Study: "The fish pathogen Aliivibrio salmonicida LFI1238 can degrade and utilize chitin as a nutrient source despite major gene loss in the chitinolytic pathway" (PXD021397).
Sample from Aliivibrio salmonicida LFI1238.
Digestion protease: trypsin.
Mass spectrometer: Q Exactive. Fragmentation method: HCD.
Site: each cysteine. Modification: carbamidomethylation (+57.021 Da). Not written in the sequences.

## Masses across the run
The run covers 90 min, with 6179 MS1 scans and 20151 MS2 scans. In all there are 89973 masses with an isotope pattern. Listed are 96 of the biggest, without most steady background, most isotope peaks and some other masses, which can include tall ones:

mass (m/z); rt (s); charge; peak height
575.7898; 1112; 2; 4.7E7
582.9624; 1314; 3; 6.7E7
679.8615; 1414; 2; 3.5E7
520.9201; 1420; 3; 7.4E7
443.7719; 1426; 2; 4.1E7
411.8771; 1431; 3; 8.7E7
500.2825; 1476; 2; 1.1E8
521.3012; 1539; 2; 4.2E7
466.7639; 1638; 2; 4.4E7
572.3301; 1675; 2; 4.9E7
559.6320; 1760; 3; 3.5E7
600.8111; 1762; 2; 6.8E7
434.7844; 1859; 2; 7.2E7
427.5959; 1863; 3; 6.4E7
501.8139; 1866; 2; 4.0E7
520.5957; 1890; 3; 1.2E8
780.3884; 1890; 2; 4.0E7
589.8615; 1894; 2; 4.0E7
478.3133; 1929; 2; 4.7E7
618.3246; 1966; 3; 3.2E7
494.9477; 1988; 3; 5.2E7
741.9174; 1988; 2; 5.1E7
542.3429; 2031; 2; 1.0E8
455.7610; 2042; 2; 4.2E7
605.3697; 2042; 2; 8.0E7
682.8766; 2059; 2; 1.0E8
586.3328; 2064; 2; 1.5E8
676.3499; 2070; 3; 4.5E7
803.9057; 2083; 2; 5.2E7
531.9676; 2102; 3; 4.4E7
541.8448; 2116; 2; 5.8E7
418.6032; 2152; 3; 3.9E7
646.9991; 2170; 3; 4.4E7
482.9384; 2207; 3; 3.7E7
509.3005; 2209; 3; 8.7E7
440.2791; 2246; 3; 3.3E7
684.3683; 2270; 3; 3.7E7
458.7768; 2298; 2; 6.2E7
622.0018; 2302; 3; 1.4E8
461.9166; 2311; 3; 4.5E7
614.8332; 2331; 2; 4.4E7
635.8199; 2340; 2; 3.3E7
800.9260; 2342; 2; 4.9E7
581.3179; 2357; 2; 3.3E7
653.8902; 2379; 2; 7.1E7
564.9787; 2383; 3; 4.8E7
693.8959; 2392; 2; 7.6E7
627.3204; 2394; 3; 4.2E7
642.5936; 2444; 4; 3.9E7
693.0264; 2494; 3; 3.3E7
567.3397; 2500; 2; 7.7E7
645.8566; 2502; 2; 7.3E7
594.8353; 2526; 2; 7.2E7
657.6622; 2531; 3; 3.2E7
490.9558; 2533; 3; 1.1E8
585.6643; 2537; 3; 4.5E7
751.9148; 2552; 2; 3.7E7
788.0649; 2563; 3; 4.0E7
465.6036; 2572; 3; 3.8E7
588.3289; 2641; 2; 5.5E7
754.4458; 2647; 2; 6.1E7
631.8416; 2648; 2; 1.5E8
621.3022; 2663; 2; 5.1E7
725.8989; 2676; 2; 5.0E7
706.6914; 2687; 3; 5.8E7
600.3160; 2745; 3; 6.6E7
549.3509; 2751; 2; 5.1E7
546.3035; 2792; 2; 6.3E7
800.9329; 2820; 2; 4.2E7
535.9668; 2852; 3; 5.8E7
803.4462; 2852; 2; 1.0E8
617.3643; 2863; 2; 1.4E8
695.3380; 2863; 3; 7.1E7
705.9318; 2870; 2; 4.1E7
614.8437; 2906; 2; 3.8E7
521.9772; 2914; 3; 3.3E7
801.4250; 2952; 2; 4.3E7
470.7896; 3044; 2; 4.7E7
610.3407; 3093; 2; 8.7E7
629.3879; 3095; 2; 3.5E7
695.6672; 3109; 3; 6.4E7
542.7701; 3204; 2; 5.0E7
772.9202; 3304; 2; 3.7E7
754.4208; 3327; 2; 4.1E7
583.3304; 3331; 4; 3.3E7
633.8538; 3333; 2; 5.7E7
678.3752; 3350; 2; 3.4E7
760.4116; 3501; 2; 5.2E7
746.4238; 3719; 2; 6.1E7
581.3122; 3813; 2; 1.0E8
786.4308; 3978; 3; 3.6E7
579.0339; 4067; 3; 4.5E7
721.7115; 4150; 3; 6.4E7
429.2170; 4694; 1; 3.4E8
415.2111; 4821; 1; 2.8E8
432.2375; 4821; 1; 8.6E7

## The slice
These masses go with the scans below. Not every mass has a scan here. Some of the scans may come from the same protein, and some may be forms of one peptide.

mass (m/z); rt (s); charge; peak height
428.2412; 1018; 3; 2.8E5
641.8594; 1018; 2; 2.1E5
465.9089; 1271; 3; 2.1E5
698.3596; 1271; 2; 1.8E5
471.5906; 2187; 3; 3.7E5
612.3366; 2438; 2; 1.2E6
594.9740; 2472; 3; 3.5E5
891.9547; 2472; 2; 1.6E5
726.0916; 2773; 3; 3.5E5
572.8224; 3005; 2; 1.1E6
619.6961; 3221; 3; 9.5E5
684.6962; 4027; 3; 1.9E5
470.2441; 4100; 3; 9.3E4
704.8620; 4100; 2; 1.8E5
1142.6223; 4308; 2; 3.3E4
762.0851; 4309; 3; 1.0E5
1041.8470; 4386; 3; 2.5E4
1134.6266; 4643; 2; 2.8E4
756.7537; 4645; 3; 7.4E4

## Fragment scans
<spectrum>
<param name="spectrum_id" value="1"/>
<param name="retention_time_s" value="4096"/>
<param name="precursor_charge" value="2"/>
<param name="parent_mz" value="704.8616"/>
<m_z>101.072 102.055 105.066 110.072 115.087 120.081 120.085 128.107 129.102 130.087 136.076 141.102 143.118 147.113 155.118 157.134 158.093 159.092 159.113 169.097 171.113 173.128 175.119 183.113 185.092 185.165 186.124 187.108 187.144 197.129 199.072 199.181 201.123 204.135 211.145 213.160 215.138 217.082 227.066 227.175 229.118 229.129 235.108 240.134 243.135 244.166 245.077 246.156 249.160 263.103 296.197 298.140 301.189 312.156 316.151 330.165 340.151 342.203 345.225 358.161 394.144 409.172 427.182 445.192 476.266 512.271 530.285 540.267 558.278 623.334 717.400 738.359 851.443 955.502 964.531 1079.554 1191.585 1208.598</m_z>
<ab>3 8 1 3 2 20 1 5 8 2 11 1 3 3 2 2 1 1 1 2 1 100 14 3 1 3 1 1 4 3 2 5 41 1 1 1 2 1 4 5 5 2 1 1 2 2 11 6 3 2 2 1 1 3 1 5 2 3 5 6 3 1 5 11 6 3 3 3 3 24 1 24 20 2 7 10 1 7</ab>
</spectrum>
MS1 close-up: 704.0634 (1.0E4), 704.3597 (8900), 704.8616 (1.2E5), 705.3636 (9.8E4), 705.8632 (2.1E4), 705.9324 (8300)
Identified fragments: 102.055 immonium E, 120.081 immonium F, 143.118 int VA-CO, 158.093 y1-NH3, 171.113 int VA, 173.128 a2, 175.119 y1, 183.113 b2-H2O, 199.181 int LI-CO, 201.123 b2, 215.138 int IE-CO, 217.082 int ED-CO, 227.066 int ED-H2O, 227.175 int LI, 229.118 int DL, 229.129 y2-NH3, 235.108 int DF-CO, 243.135 int IE, 245.077 int ED, 246.156 y2, 263.103 int DF, 312.156 b3-H2O, 330.165 b3, 340.151 int IED-H2O, 342.203 int DLI, 345.225 y3, 358.161 int IED, 394.144 int DFM, 427.182 b4-H2O, 445.192 b4, 476.266 y4, 530.285 a5, 540.267 b5-H2O, 558.278 b5, 623.334 y5, 738.359 y6, 851.443 y7, 964.531 y8, 1079.554 y9, 1208.598 y10
Possible peptides:
#1 SIEDLIDFMVAR, firm
Source protein: Flavin prenyltransferase UbiX (ubiX, B6EPV5)

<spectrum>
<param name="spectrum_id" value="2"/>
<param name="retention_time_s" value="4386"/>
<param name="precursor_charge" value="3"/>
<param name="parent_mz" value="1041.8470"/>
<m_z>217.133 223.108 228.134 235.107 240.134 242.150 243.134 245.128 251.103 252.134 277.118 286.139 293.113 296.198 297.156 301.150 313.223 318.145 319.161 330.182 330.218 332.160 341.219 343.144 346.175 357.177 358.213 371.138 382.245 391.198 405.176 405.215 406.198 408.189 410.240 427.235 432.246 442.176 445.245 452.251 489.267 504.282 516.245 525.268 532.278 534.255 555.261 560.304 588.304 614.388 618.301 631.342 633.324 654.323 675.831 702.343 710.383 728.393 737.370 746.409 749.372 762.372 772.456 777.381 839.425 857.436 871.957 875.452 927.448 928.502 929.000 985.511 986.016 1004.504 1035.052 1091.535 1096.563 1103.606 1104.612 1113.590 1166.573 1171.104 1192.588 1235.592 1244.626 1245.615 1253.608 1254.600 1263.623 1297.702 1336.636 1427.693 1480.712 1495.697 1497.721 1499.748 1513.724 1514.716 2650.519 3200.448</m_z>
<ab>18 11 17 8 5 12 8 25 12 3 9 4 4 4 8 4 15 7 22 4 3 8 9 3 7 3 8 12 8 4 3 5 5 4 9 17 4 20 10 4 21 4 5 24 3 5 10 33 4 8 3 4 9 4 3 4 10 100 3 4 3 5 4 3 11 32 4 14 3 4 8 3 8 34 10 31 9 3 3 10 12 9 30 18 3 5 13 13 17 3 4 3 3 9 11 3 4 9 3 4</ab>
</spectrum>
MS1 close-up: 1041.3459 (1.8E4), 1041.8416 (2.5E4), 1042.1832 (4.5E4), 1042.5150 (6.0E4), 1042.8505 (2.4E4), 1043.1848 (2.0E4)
Identified fragments: 217.133 int PF-CO, 223.108 int SY-CO, 228.134 b3, 235.107 int FS, 240.134 int PAA, 242.150 int GAL, 243.134 int EL, 245.128 int PF, 251.103 int SY, 277.118 int FE, 286.139 int GLD, 293.113 int YE, 297.156 int PAAG, 301.150 y3-H2O, 313.223 a4, 319.161 y3, 332.160 int FSP, 341.219 b4, 357.177 int AGLD, 358.213 int PFI, 405.215 int GALY, 406.198 int LYE, 410.240 int PAAGL, 432.246 y4, 445.245 int SPFI, 489.267 y5, 504.282 b5, 525.268 int PAAGLD, 560.304 y6, 631.342 y7, 633.324 b6, 710.383 y8-H2O, 728.393 y8, 746.409 b7, 839.425 y9-H2O, 857.436 y9, 875.452 b8, 927.448 y18-NH3++, 1004.504 y10, 1091.535 y11, 1166.573 b11, 1192.588 y12, 1235.592 b12-H2O, 1245.615 y13-H2O, 1253.608 b12, 1254.600 b12 M+1, 1263.623 y13, 1495.697 y15-H2O, 1497.721 b14, 1513.724 y15
Possible peptides:
#1 VGALYELESGFSPFISYATSFEPAAGLDGK, firm
Source protein: Ferrioxamine B receptor (desA, B6ESH4)

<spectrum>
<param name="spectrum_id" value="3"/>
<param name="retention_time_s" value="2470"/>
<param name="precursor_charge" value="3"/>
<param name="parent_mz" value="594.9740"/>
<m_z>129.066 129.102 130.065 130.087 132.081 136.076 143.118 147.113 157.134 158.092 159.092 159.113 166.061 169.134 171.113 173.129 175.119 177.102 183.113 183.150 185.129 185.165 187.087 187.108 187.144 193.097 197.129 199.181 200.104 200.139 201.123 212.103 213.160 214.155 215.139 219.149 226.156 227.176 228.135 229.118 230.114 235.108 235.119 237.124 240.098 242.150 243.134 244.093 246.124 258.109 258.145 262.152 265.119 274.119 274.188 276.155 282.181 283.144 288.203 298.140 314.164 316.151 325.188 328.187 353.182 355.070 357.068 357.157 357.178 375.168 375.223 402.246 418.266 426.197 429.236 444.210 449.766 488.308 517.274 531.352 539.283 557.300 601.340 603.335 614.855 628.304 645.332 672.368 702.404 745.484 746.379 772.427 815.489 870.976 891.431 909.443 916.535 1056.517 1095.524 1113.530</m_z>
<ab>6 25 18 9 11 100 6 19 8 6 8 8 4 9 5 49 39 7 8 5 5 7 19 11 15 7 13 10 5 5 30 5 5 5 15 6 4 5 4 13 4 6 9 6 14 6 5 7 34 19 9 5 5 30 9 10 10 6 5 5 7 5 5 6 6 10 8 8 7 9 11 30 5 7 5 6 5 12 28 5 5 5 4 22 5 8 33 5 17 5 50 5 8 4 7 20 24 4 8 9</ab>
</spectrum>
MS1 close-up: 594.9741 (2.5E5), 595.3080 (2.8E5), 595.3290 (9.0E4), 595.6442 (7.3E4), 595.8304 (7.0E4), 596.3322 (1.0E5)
Identified fragments: 136.076 immonium Y, 158.092 y1-NH3, 173.129 a2, 175.119 y1, 183.113 b2-H2O, 201.123 b2, 274.188 y2, 282.181 b3-H2O, 298.140 int SVE-H2O, 314.164 y5-H2O++, 316.151 int SVE, 357.178 int VEQ, 402.246 y3, 429.236 b4, 444.210 int SVEQ, 517.274 y4, 539.283 b5-H2O, 628.304 y5-NH3, 645.332 y5, 746.379 y6, 891.431 y7-H2O, 909.443 y7, 1056.517 y8, 1095.524 y9-H2O, 1113.530 y9
Possible peptides:
#1 ISVEQLGFYTQDQVR, firm
Source protein: Ferrioxamine B receptor (desA, B6ESH4)

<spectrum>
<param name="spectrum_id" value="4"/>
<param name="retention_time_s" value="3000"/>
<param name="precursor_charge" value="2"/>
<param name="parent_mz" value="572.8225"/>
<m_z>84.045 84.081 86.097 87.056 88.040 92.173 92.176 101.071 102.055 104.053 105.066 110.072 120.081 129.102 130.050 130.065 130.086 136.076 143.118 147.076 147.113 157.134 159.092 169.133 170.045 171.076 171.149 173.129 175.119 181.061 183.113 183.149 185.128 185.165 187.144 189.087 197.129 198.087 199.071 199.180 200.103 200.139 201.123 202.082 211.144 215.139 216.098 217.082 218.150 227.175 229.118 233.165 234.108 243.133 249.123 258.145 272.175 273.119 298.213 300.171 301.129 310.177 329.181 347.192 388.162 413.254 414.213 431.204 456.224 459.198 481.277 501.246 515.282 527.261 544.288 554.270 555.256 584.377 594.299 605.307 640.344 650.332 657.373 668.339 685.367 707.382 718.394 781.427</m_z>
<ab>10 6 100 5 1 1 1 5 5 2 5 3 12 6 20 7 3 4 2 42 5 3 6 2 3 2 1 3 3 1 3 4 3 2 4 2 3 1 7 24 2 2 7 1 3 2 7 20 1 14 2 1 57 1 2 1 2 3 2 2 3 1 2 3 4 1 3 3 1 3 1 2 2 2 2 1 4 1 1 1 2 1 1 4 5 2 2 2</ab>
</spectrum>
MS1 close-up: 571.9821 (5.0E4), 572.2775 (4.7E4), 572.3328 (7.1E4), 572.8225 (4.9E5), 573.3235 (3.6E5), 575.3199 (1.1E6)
Identified fragments: 84.045 immonium Q-NH3, 86.097 immonium L/I, 87.056 immonium N, 101.071 immonium Q, 130.050 y1-NH3, 147.076 y1, 157.134 int IA-CO, 159.092 immonium W, 173.129 int IS-CO, 183.113 int IS-H2O, 185.128 int IA, 199.180 a2, 201.123 int IS, 202.082 int SN, 216.098 y2-H2O, 217.082 y2-NH3, 227.175 b2, 234.108 y2, 272.175 int WI-CO, 273.119 int ASN, 298.213 b3, 300.171 int WI, 301.129 int NW, 329.181 y3-H2O, 347.192 y3, 388.162 int SNW, 413.254 int WII, 414.213 int NWI, 459.198 int ASNW, 481.277 b5-H2O, 501.246 int SNWI, 657.373 a6, 668.339 b6-NH3, 685.367 b6, 781.427 b7-NH3
Possible peptides:
#1 IIASNWIISQ, firm
Source protein: Outer-membrane lipoprotein LolB (lolB, B6EHH3)

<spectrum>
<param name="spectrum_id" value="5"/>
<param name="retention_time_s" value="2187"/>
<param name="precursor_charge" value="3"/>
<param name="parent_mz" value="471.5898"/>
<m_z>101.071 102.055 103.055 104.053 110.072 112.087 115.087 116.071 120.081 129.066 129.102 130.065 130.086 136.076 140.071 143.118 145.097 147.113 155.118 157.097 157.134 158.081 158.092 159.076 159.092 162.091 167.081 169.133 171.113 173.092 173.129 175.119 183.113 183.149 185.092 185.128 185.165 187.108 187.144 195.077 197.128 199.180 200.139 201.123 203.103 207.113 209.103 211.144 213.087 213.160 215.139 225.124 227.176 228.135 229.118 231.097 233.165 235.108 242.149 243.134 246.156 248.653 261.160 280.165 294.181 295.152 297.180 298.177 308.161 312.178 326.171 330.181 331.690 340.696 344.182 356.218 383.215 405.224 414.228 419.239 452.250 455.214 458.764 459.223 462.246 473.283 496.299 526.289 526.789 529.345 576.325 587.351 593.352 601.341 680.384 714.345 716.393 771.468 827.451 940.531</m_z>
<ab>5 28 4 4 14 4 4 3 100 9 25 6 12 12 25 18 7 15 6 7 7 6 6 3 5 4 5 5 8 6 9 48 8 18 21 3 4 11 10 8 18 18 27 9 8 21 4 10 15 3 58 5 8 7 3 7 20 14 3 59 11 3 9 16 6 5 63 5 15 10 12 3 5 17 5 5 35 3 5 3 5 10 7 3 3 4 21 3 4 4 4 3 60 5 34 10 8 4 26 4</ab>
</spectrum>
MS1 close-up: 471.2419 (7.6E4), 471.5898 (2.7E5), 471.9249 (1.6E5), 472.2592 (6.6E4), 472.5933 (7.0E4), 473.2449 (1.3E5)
Identified fragments: 102.055 a1, 110.072 immonium H, 112.087 immonium R-NH3, 120.081 immonium F, 157.097 int SP-CO, 157.134 int LA-CO, 158.092 y1-NH3, 167.081 int SP-H2O, 175.119 y1, 183.149 int PL-CO, 185.092 int SP, 185.128 int LA, 187.144 int TL-CO, 197.128 int TL-H2O, 203.103 a2, 207.113 int FS-CO, 209.103 int AH, 211.144 int PL, 213.087 b2-H2O, 215.139 int TL, 225.124 int LE-H2O, 231.097 b2, 233.165 int IF-CO, 235.108 int FS, 243.134 int LE, 248.653 y4++, 261.160 int IF, 280.165 int SPL-H2O, 295.152 y2-NH3, 297.180 y5++, 298.177 int SPL, 312.178 y2, 326.171 b3-H2O, 331.690 y6-H2O++, 340.696 y6++, 344.182 b3, 356.218 int LEI, 383.215 y3, 405.224 y7-H2O++, 414.228 y7++, 419.239 int PLAH, 455.214 b4-H2O, 496.299 y4, 526.289 y9-H2O++, 526.789 y9-H2O++ M+1, 576.325 y5-NH3, 593.352 y5, 680.384 y6, 827.451 y7, 940.531 y8
Possible peptides:
#1 ETLEIFSPLAHR, firm
Source protein: guanosine-3',5'-bis(diphosphate) 3'-diphosphatase (spoT, B6EPJ4)

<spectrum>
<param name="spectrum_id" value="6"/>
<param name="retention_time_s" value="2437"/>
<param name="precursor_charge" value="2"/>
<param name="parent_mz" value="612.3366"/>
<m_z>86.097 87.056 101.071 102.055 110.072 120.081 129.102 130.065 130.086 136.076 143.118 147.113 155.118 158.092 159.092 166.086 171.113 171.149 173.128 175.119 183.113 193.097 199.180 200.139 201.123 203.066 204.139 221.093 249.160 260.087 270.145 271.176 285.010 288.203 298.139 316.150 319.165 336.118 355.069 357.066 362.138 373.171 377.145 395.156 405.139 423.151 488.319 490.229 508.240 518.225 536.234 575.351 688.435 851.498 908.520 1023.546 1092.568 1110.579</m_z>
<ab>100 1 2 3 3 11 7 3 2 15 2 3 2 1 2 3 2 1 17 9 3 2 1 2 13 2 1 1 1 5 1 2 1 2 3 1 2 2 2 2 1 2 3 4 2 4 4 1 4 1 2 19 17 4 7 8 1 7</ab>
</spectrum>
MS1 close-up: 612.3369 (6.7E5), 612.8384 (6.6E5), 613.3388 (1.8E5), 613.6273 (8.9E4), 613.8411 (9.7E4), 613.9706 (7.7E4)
Identified fragments: 86.097 immonium L/I, 136.076 immonium Y, 158.092 y1-NH3, 173.128 a2, 175.119 y1, 183.113 b2-H2O, 193.097 int GY-CO, 201.123 b2, 203.066 int SD, 221.093 int GY, 260.087 int SDG, 271.176 y2-NH3, 288.203 y2, 298.139 b3-H2O, 316.150 b3, 336.118 int DGY, 373.171 b4, 423.151 int SDGY, 488.319 y4, 508.240 a5, 518.225 b5-H2O, 536.234 b5, 575.351 y5, 688.435 y6, 851.498 y7, 908.520 y8, 1023.546 y9, 1092.568 y10-H2O, 1110.579 y10
Possible peptides:
#1 ISDGYISSLLR, firm
Source protein: Probable cytosol aminopeptidase (pepA, B6EMT2)

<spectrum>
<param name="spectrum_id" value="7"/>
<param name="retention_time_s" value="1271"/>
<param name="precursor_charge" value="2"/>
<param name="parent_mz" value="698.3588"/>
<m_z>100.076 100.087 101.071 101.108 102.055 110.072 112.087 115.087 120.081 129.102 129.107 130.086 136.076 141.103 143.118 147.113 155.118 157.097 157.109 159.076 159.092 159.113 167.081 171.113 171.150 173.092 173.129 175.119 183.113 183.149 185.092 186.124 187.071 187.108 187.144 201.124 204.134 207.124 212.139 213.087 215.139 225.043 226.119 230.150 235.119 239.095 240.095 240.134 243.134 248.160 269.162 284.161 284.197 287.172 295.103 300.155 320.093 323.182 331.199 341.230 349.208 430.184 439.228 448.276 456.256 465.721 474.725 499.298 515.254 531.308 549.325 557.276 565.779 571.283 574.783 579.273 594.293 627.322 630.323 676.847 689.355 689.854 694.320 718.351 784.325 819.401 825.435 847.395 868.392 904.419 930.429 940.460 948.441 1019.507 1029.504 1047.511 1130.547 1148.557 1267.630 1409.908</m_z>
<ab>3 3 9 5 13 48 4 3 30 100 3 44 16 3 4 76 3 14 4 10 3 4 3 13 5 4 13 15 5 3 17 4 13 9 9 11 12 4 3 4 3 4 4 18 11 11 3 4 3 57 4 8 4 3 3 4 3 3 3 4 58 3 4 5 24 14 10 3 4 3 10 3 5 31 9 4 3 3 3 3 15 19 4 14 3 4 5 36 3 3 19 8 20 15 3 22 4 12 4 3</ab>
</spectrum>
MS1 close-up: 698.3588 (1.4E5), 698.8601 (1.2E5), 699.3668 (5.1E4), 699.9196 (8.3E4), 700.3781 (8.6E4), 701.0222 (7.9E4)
Identified fragments: 101.108 immonium K, 102.055 immonium E, 112.087 immonium R-NH3, 120.081 immonium F, 129.102 y1-H2O, 130.086 y1-NH3, 147.113 y1, 159.076 int AD-CO, 173.129 int TV-CO, 183.113 int TV-H2O, 187.071 int AD, 201.124 int TV, 230.150 y2-H2O, 248.160 y2, 300.155 int LAD, 331.199 y3-H2O, 341.230 b3, 349.208 y3, 439.228 b4-NH3, 448.276 y4, 456.256 b4, 465.721 b8-H2O++, 474.725 b8++, 515.254 b9-H2O++, 531.308 y5-H2O, 549.325 y5, 565.779 b10-H2O++, 571.283 b5, 574.783 b10++, 689.355 prec-H2O++, 689.854 prec-H2O++ M+1, 718.351 b6, 819.401 a7, 825.435 y7, 847.395 b7, 930.429 b8-H2O, 940.460 y8, 948.441 b8, 1029.504 b9-H2O, 1047.511 b9, 1130.547 b10-H2O, 1148.557 b10
Possible peptides:
#1 RLADDFETVTTK, firm
Source protein: Probable cytosol aminopeptidase (pepA, B6EMT2)

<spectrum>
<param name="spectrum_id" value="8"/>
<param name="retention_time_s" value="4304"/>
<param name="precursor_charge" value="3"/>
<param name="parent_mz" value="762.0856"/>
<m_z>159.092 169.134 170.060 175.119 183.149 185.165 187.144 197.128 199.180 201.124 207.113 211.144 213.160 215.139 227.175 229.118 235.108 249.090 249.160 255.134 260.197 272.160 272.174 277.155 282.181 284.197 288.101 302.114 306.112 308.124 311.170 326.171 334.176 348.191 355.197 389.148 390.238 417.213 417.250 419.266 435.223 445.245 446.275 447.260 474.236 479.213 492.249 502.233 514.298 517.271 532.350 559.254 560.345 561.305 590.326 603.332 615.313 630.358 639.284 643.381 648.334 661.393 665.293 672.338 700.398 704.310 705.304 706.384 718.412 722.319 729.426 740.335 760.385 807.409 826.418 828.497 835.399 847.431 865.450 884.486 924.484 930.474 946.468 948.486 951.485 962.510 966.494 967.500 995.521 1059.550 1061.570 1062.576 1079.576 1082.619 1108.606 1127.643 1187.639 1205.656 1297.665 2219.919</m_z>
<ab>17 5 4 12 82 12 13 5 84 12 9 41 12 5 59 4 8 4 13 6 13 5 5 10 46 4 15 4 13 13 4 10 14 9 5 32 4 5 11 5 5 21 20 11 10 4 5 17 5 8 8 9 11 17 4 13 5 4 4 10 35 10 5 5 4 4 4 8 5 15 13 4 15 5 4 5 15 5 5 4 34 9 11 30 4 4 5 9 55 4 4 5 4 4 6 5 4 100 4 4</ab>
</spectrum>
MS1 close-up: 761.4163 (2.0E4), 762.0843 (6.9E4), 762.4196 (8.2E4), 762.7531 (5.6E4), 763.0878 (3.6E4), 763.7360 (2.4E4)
Identified fragments: 159.092 immonium W, 183.149 int IP-CO, 187.144 int LT-CO, 197.128 int LT-H2O, 199.180 a2, 201.124 int LS, 207.113 int AY-CO, 211.144 int IP, 215.139 int LT, 227.175 b2, 235.108 int AY, 249.090 int M(+15.99)T, 249.160 int LY-CO, 260.197 y2, 272.160 int GLT, 277.155 int LY, 282.181 int PIA, 288.101 int TGM(+15.99)-H2O, 302.114 int DW, 306.112 int TGM(+15.99), 334.176 int LYG, 348.191 int IAY, 389.148 int SDW, 390.238 b3, 419.266 a4, 435.223 int YGLT, 445.245 int PIAY, 446.275 y3, 447.260 b4, 479.213 int YLSD, 502.233 int LSDW, 532.350 a5, 560.345 b5, 561.305 y4, 603.332 y10++, 643.381 b6-H2O, 648.334 y5, 661.393 b6, 700.398 b7-H2O, 718.412 b7, 847.431 b8-H2O, 865.450 b8, 924.484 y7, 948.486 b9-H2O, 966.494 b9, 995.521 y8, 1061.570 b10-H2O, 1062.576 b10-H2O M+1, 1079.576 b10, 1108.606 y9, 1187.639 y10-H2O, 1205.656 y10
Possible peptides:
#1 LLYGLTGM(+15.99)TIPIAYLSDWLK, firm
Source protein: Outer-membrane lipoprotein LolB (lolB, B6EHH3)

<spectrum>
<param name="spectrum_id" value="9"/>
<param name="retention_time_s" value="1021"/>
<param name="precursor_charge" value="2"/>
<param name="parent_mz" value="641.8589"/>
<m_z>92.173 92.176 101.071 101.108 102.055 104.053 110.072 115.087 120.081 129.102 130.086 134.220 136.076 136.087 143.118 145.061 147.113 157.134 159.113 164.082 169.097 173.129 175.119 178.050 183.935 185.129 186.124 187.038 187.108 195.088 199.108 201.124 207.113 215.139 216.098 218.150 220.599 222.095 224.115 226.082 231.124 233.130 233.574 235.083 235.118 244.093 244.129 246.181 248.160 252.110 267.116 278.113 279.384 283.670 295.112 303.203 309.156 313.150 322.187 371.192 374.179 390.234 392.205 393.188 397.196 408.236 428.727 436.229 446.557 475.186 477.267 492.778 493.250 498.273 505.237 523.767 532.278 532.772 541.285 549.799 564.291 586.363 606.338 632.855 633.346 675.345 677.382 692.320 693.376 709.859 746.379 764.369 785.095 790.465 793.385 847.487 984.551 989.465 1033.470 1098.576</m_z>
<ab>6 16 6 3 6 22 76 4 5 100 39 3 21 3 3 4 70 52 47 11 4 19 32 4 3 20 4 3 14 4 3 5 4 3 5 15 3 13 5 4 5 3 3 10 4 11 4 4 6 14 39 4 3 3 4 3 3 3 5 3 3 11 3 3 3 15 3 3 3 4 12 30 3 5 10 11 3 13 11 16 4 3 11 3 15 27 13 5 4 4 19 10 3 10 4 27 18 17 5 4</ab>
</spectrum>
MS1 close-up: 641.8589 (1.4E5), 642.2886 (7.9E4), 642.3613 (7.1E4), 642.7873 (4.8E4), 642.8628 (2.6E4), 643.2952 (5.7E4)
Identified fragments: 101.108 immonium K, 110.072 immonium H, 129.102 y1-H2O, 130.086 y1-NH3, 145.061 int SG, 147.113 y1, 157.134 a2, 173.129 int LS-CO, 185.129 b2, 195.088 int HG, 201.124 int LS, 224.115 int NH-CO, 244.129 int SGV, 246.181 y2, 252.110 int NH, 303.203 y3, 390.234 y4, 408.236 a4, 436.229 b4, 477.267 y5, 492.778 y10++, 493.250 b5, 541.285 y11-NH3++, 549.799 y11++, 606.338 b6, 632.855 prec-H2O++, 633.346 prec-NH3++, 677.382 y7, 790.465 y8, 847.487 y9, 984.551 y10
Possible peptides:
#1 AINHGLSISSGVK, firm
Source protein: Probable cytosol aminopeptidase (pepA, B6EMT2)
Probable second peptide in the scan: MYNEAGITNDR, 2+, precursor 642.29. Ions: 175.119 y1, 295.112 b2, 505.237 y4, 675.345 y6, 746.379 y7, 989.465 y9

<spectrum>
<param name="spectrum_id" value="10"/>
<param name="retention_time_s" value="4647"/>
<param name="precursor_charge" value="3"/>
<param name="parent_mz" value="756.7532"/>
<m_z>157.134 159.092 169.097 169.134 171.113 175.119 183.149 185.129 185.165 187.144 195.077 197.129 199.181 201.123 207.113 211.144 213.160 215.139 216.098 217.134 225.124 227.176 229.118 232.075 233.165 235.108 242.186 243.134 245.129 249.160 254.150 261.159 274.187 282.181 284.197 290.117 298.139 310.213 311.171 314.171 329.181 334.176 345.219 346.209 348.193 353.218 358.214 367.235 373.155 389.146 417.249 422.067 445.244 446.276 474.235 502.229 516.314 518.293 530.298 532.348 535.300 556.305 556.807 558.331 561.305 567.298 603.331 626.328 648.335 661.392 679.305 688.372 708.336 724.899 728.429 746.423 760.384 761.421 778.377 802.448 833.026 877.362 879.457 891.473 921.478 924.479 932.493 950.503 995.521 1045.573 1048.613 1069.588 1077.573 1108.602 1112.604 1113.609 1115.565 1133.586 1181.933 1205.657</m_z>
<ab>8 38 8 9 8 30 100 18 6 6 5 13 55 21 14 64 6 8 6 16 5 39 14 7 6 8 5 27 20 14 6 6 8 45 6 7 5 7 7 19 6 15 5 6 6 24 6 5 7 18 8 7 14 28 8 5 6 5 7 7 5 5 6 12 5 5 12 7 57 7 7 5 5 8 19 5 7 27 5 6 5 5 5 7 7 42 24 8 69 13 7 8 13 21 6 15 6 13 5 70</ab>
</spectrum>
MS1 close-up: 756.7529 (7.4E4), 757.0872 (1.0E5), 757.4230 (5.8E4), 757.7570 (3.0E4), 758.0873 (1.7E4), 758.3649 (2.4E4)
Relative to scan 8, the neutral mass is about 16.00 Da lighter. The peaks in common include scan 8's y3, y4, y5, y7, y8, y9, y10 and y10++. Moved by the same mass: that scan's b9 to 950.503.
Identified fragments: 159.092 immonium W, 199.181 a2, 227.176 b2, 242.186 y2-H2O, 282.181 int PIA, 290.117 int TGM, 329.181 int GLTG, 334.176 int LYG, 348.193 int IAY, 389.146 int SDW, 445.244 int PIAY, 446.276 y3, 502.229 int LSDW, 558.331 int PIAYL, 561.305 y4, 603.331 y10++, 648.335 y5, 661.392 b6, 761.421 y6, 924.479 y7, 932.493 b9-H2O, 950.503 b9, 995.521 y8, 1045.573 b10-H2O, 1108.602 y9, 1205.657 y10
Possible peptides:
#1 LLYGLTGMTIPIAYLSDWLK, firm
Source protein: Outer-membrane lipoprotein LolB (lolB, B6EHH3)

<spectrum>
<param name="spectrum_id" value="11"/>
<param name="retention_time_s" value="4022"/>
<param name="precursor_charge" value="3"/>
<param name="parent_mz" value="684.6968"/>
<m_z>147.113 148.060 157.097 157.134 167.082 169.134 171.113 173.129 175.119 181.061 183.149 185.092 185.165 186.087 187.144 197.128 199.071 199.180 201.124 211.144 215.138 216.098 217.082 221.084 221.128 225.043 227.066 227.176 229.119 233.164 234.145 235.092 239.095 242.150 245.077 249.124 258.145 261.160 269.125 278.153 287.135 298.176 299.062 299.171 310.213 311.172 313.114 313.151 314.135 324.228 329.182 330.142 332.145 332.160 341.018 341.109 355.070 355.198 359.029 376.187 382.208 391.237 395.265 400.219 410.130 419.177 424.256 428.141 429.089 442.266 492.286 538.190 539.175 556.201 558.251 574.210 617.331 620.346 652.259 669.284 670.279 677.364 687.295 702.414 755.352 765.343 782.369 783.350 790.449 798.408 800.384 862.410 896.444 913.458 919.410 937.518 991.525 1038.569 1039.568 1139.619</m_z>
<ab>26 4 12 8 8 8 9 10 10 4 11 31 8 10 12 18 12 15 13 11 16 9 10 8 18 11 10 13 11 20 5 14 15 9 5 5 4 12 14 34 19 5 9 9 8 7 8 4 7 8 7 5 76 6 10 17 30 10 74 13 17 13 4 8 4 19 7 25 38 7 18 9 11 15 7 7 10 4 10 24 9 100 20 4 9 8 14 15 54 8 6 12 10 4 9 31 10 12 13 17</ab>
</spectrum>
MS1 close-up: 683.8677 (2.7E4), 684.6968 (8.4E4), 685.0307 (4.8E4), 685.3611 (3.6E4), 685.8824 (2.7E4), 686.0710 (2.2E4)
Identified fragments: 147.113 y1, 217.082 a2, 227.066 b2-H2O, 245.077 b2, 269.125 int GQT-H2O, 278.153 y2, 287.135 int GQT, 299.171 int LGQ, 311.172 int SQL-H2O, 329.182 int SQL, 330.142 int NSQ, 341.109 b3-H2O, 391.237 y3, 400.219 int LGQT, 428.141 b4-H2O, 442.266 int SQLL, 492.286 y4, 556.201 b5-H2O, 574.210 b5, 620.346 y5, 669.284 b6-H2O, 677.364 y6, 687.295 b6, 782.369 b7-H2O, 783.350 b7-NH3, 790.449 y7, 800.384 b7, 896.444 b8-NH3, 913.458 b8, 937.518 y8, 1038.569 y9, 1039.568 y9 M+1, 1139.619 y10
Possible peptides:
#1 EDNSQLLLTTFLGQTIMK, firm
Source protein: Outer-membrane lipoprotein LolB (lolB, B6EHH3)

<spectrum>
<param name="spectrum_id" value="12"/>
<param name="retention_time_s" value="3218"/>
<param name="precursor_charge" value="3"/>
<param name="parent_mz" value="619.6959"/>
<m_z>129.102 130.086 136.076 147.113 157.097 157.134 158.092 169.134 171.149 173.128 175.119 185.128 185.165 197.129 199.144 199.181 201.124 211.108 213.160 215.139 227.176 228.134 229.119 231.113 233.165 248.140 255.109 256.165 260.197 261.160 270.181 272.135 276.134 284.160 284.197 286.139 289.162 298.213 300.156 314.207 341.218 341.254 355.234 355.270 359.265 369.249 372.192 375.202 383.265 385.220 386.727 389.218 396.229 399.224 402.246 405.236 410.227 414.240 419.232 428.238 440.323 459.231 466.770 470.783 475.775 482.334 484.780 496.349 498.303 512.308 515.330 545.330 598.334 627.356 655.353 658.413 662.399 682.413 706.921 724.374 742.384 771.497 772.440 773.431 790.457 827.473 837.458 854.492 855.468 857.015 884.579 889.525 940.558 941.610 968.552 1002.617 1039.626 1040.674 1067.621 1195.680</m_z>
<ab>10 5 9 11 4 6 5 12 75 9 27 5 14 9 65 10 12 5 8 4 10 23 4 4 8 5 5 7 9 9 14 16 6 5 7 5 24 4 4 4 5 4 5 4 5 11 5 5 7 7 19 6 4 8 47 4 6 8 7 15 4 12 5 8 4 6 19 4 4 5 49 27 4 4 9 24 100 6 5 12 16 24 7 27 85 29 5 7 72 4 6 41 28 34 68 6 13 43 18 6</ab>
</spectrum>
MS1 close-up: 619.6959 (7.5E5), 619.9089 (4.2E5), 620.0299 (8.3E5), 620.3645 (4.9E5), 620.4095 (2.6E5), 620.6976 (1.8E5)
Identified fragments: 158.092 y1-NH3, 169.134 int PV-CO, 173.128 int SL-CO, 175.119 y1, 185.165 int LV-CO, 197.129 int PV, 199.181 int LL-CO, 201.124 int SL, 213.160 int LV, 227.176 int LL, 228.134 int VQ, 233.165 int FL-CO, 248.140 int QF-CO, 261.160 int FL, 272.135 y2-NH3, 276.134 int QF, 284.160 int PVS, 289.162 y2, 314.207 int SLL, 341.218 int LVQ, 375.202 int VQF, 385.220 y3-NH3, 389.218 int QFL, 402.246 y3, 419.232 b9-H2O++, 428.238 b9++, 459.231 b5, 475.775 b10-H2O++, 484.780 b10++, 498.303 y4-NH3, 515.330 y4, 627.356 a7, 655.353 b7, 662.399 y5, 724.374 b8-H2O, 742.384 b8, 773.431 y6-NH3, 790.457 y6, 827.473 a9, 837.458 b9-H2O, 855.468 b9, 857.015 y15++, 889.525 y7, 940.558 a10, 968.552 b10, 1002.617 y8, 1039.626 a11, 1067.621 b11, 1195.680 b12
Possible peptides:
#1 GSTGRPVSLLVQFLLNR, firm
Source protein: Probable cytosol aminopeptidase (pepA, B6EMT2)
Probable second peptide in the scan: VVVGLLLGEVIK, 2+, precursor 619.91. Ions: 147.113 y1, 199.144 b2, 260.197 y2, 298.213 b3, 355.234 b4, 359.265 y3, 545.330 y5, 658.413 y6, 771.497 y7, 884.579 y8, 1040.674 y10

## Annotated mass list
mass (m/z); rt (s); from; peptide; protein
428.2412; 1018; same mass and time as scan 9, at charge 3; AINHGLSISSGVK; pepA
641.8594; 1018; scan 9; AINHGLSISSGVK; pepA
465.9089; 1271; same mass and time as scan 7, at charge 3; RLADDFETVTTK; pepA
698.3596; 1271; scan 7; RLADDFETVTTK; pepA
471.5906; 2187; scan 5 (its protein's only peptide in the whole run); ETLEIFSPLAHR; spoT (rests on one peptide)
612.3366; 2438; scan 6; ISDGYISSLLR; pepA
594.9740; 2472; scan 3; ISVEQLGFYTQDQVR; desA
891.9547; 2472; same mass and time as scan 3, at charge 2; ISVEQLGFYTQDQVR; desA
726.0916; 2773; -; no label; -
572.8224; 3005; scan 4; IIASNWIISQ; lolB
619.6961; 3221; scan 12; GSTGRPVSLLVQFLLNR; pepA
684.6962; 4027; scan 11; EDNSQLLLTTFLGQTIMK; lolB
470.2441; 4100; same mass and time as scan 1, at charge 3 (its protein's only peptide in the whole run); SIEDLIDFMVAR; ubiX (rests on one peptide)
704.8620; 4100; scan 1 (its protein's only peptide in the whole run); SIEDLIDFMVAR; ubiX (rests on one peptide)
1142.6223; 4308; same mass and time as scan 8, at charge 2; LLYGLTGM(+15.99)TIPIAYLSDWLK; lolB
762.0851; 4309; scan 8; LLYGLTGM(+15.99)TIPIAYLSDWLK; lolB
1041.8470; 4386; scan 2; VGALYELESGFSPFISYATSFEPAAGLDGK; desA
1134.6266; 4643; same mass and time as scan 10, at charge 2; LLYGLTGMTIPIAYLSDWLK; lolB
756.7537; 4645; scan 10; LLYGLTGMTIPIAYLSDWLK; lolB

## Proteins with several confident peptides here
- Scans 2 and 3: 2 peptides of Ferrioxamine B receptor (desA, B6ESH4). These scans cover residues 427-441 and 478-507 of its 716 residues.
- Scans 4, 8, 10 and 11: 3 peptides of Outer-membrane lipoprotein LolB (lolB, B6EHH3). These scans cover residues 73-90, 116-135 and 194-203 of its 203 residues.
- Scans 6, 7, 9 and 12: 4 peptides of Probable cytosol aminopeptidase (pepA, B6EMT2). These scans cover residues 38-48, 173-185, 209-220 and 479-495 of its 502 residues.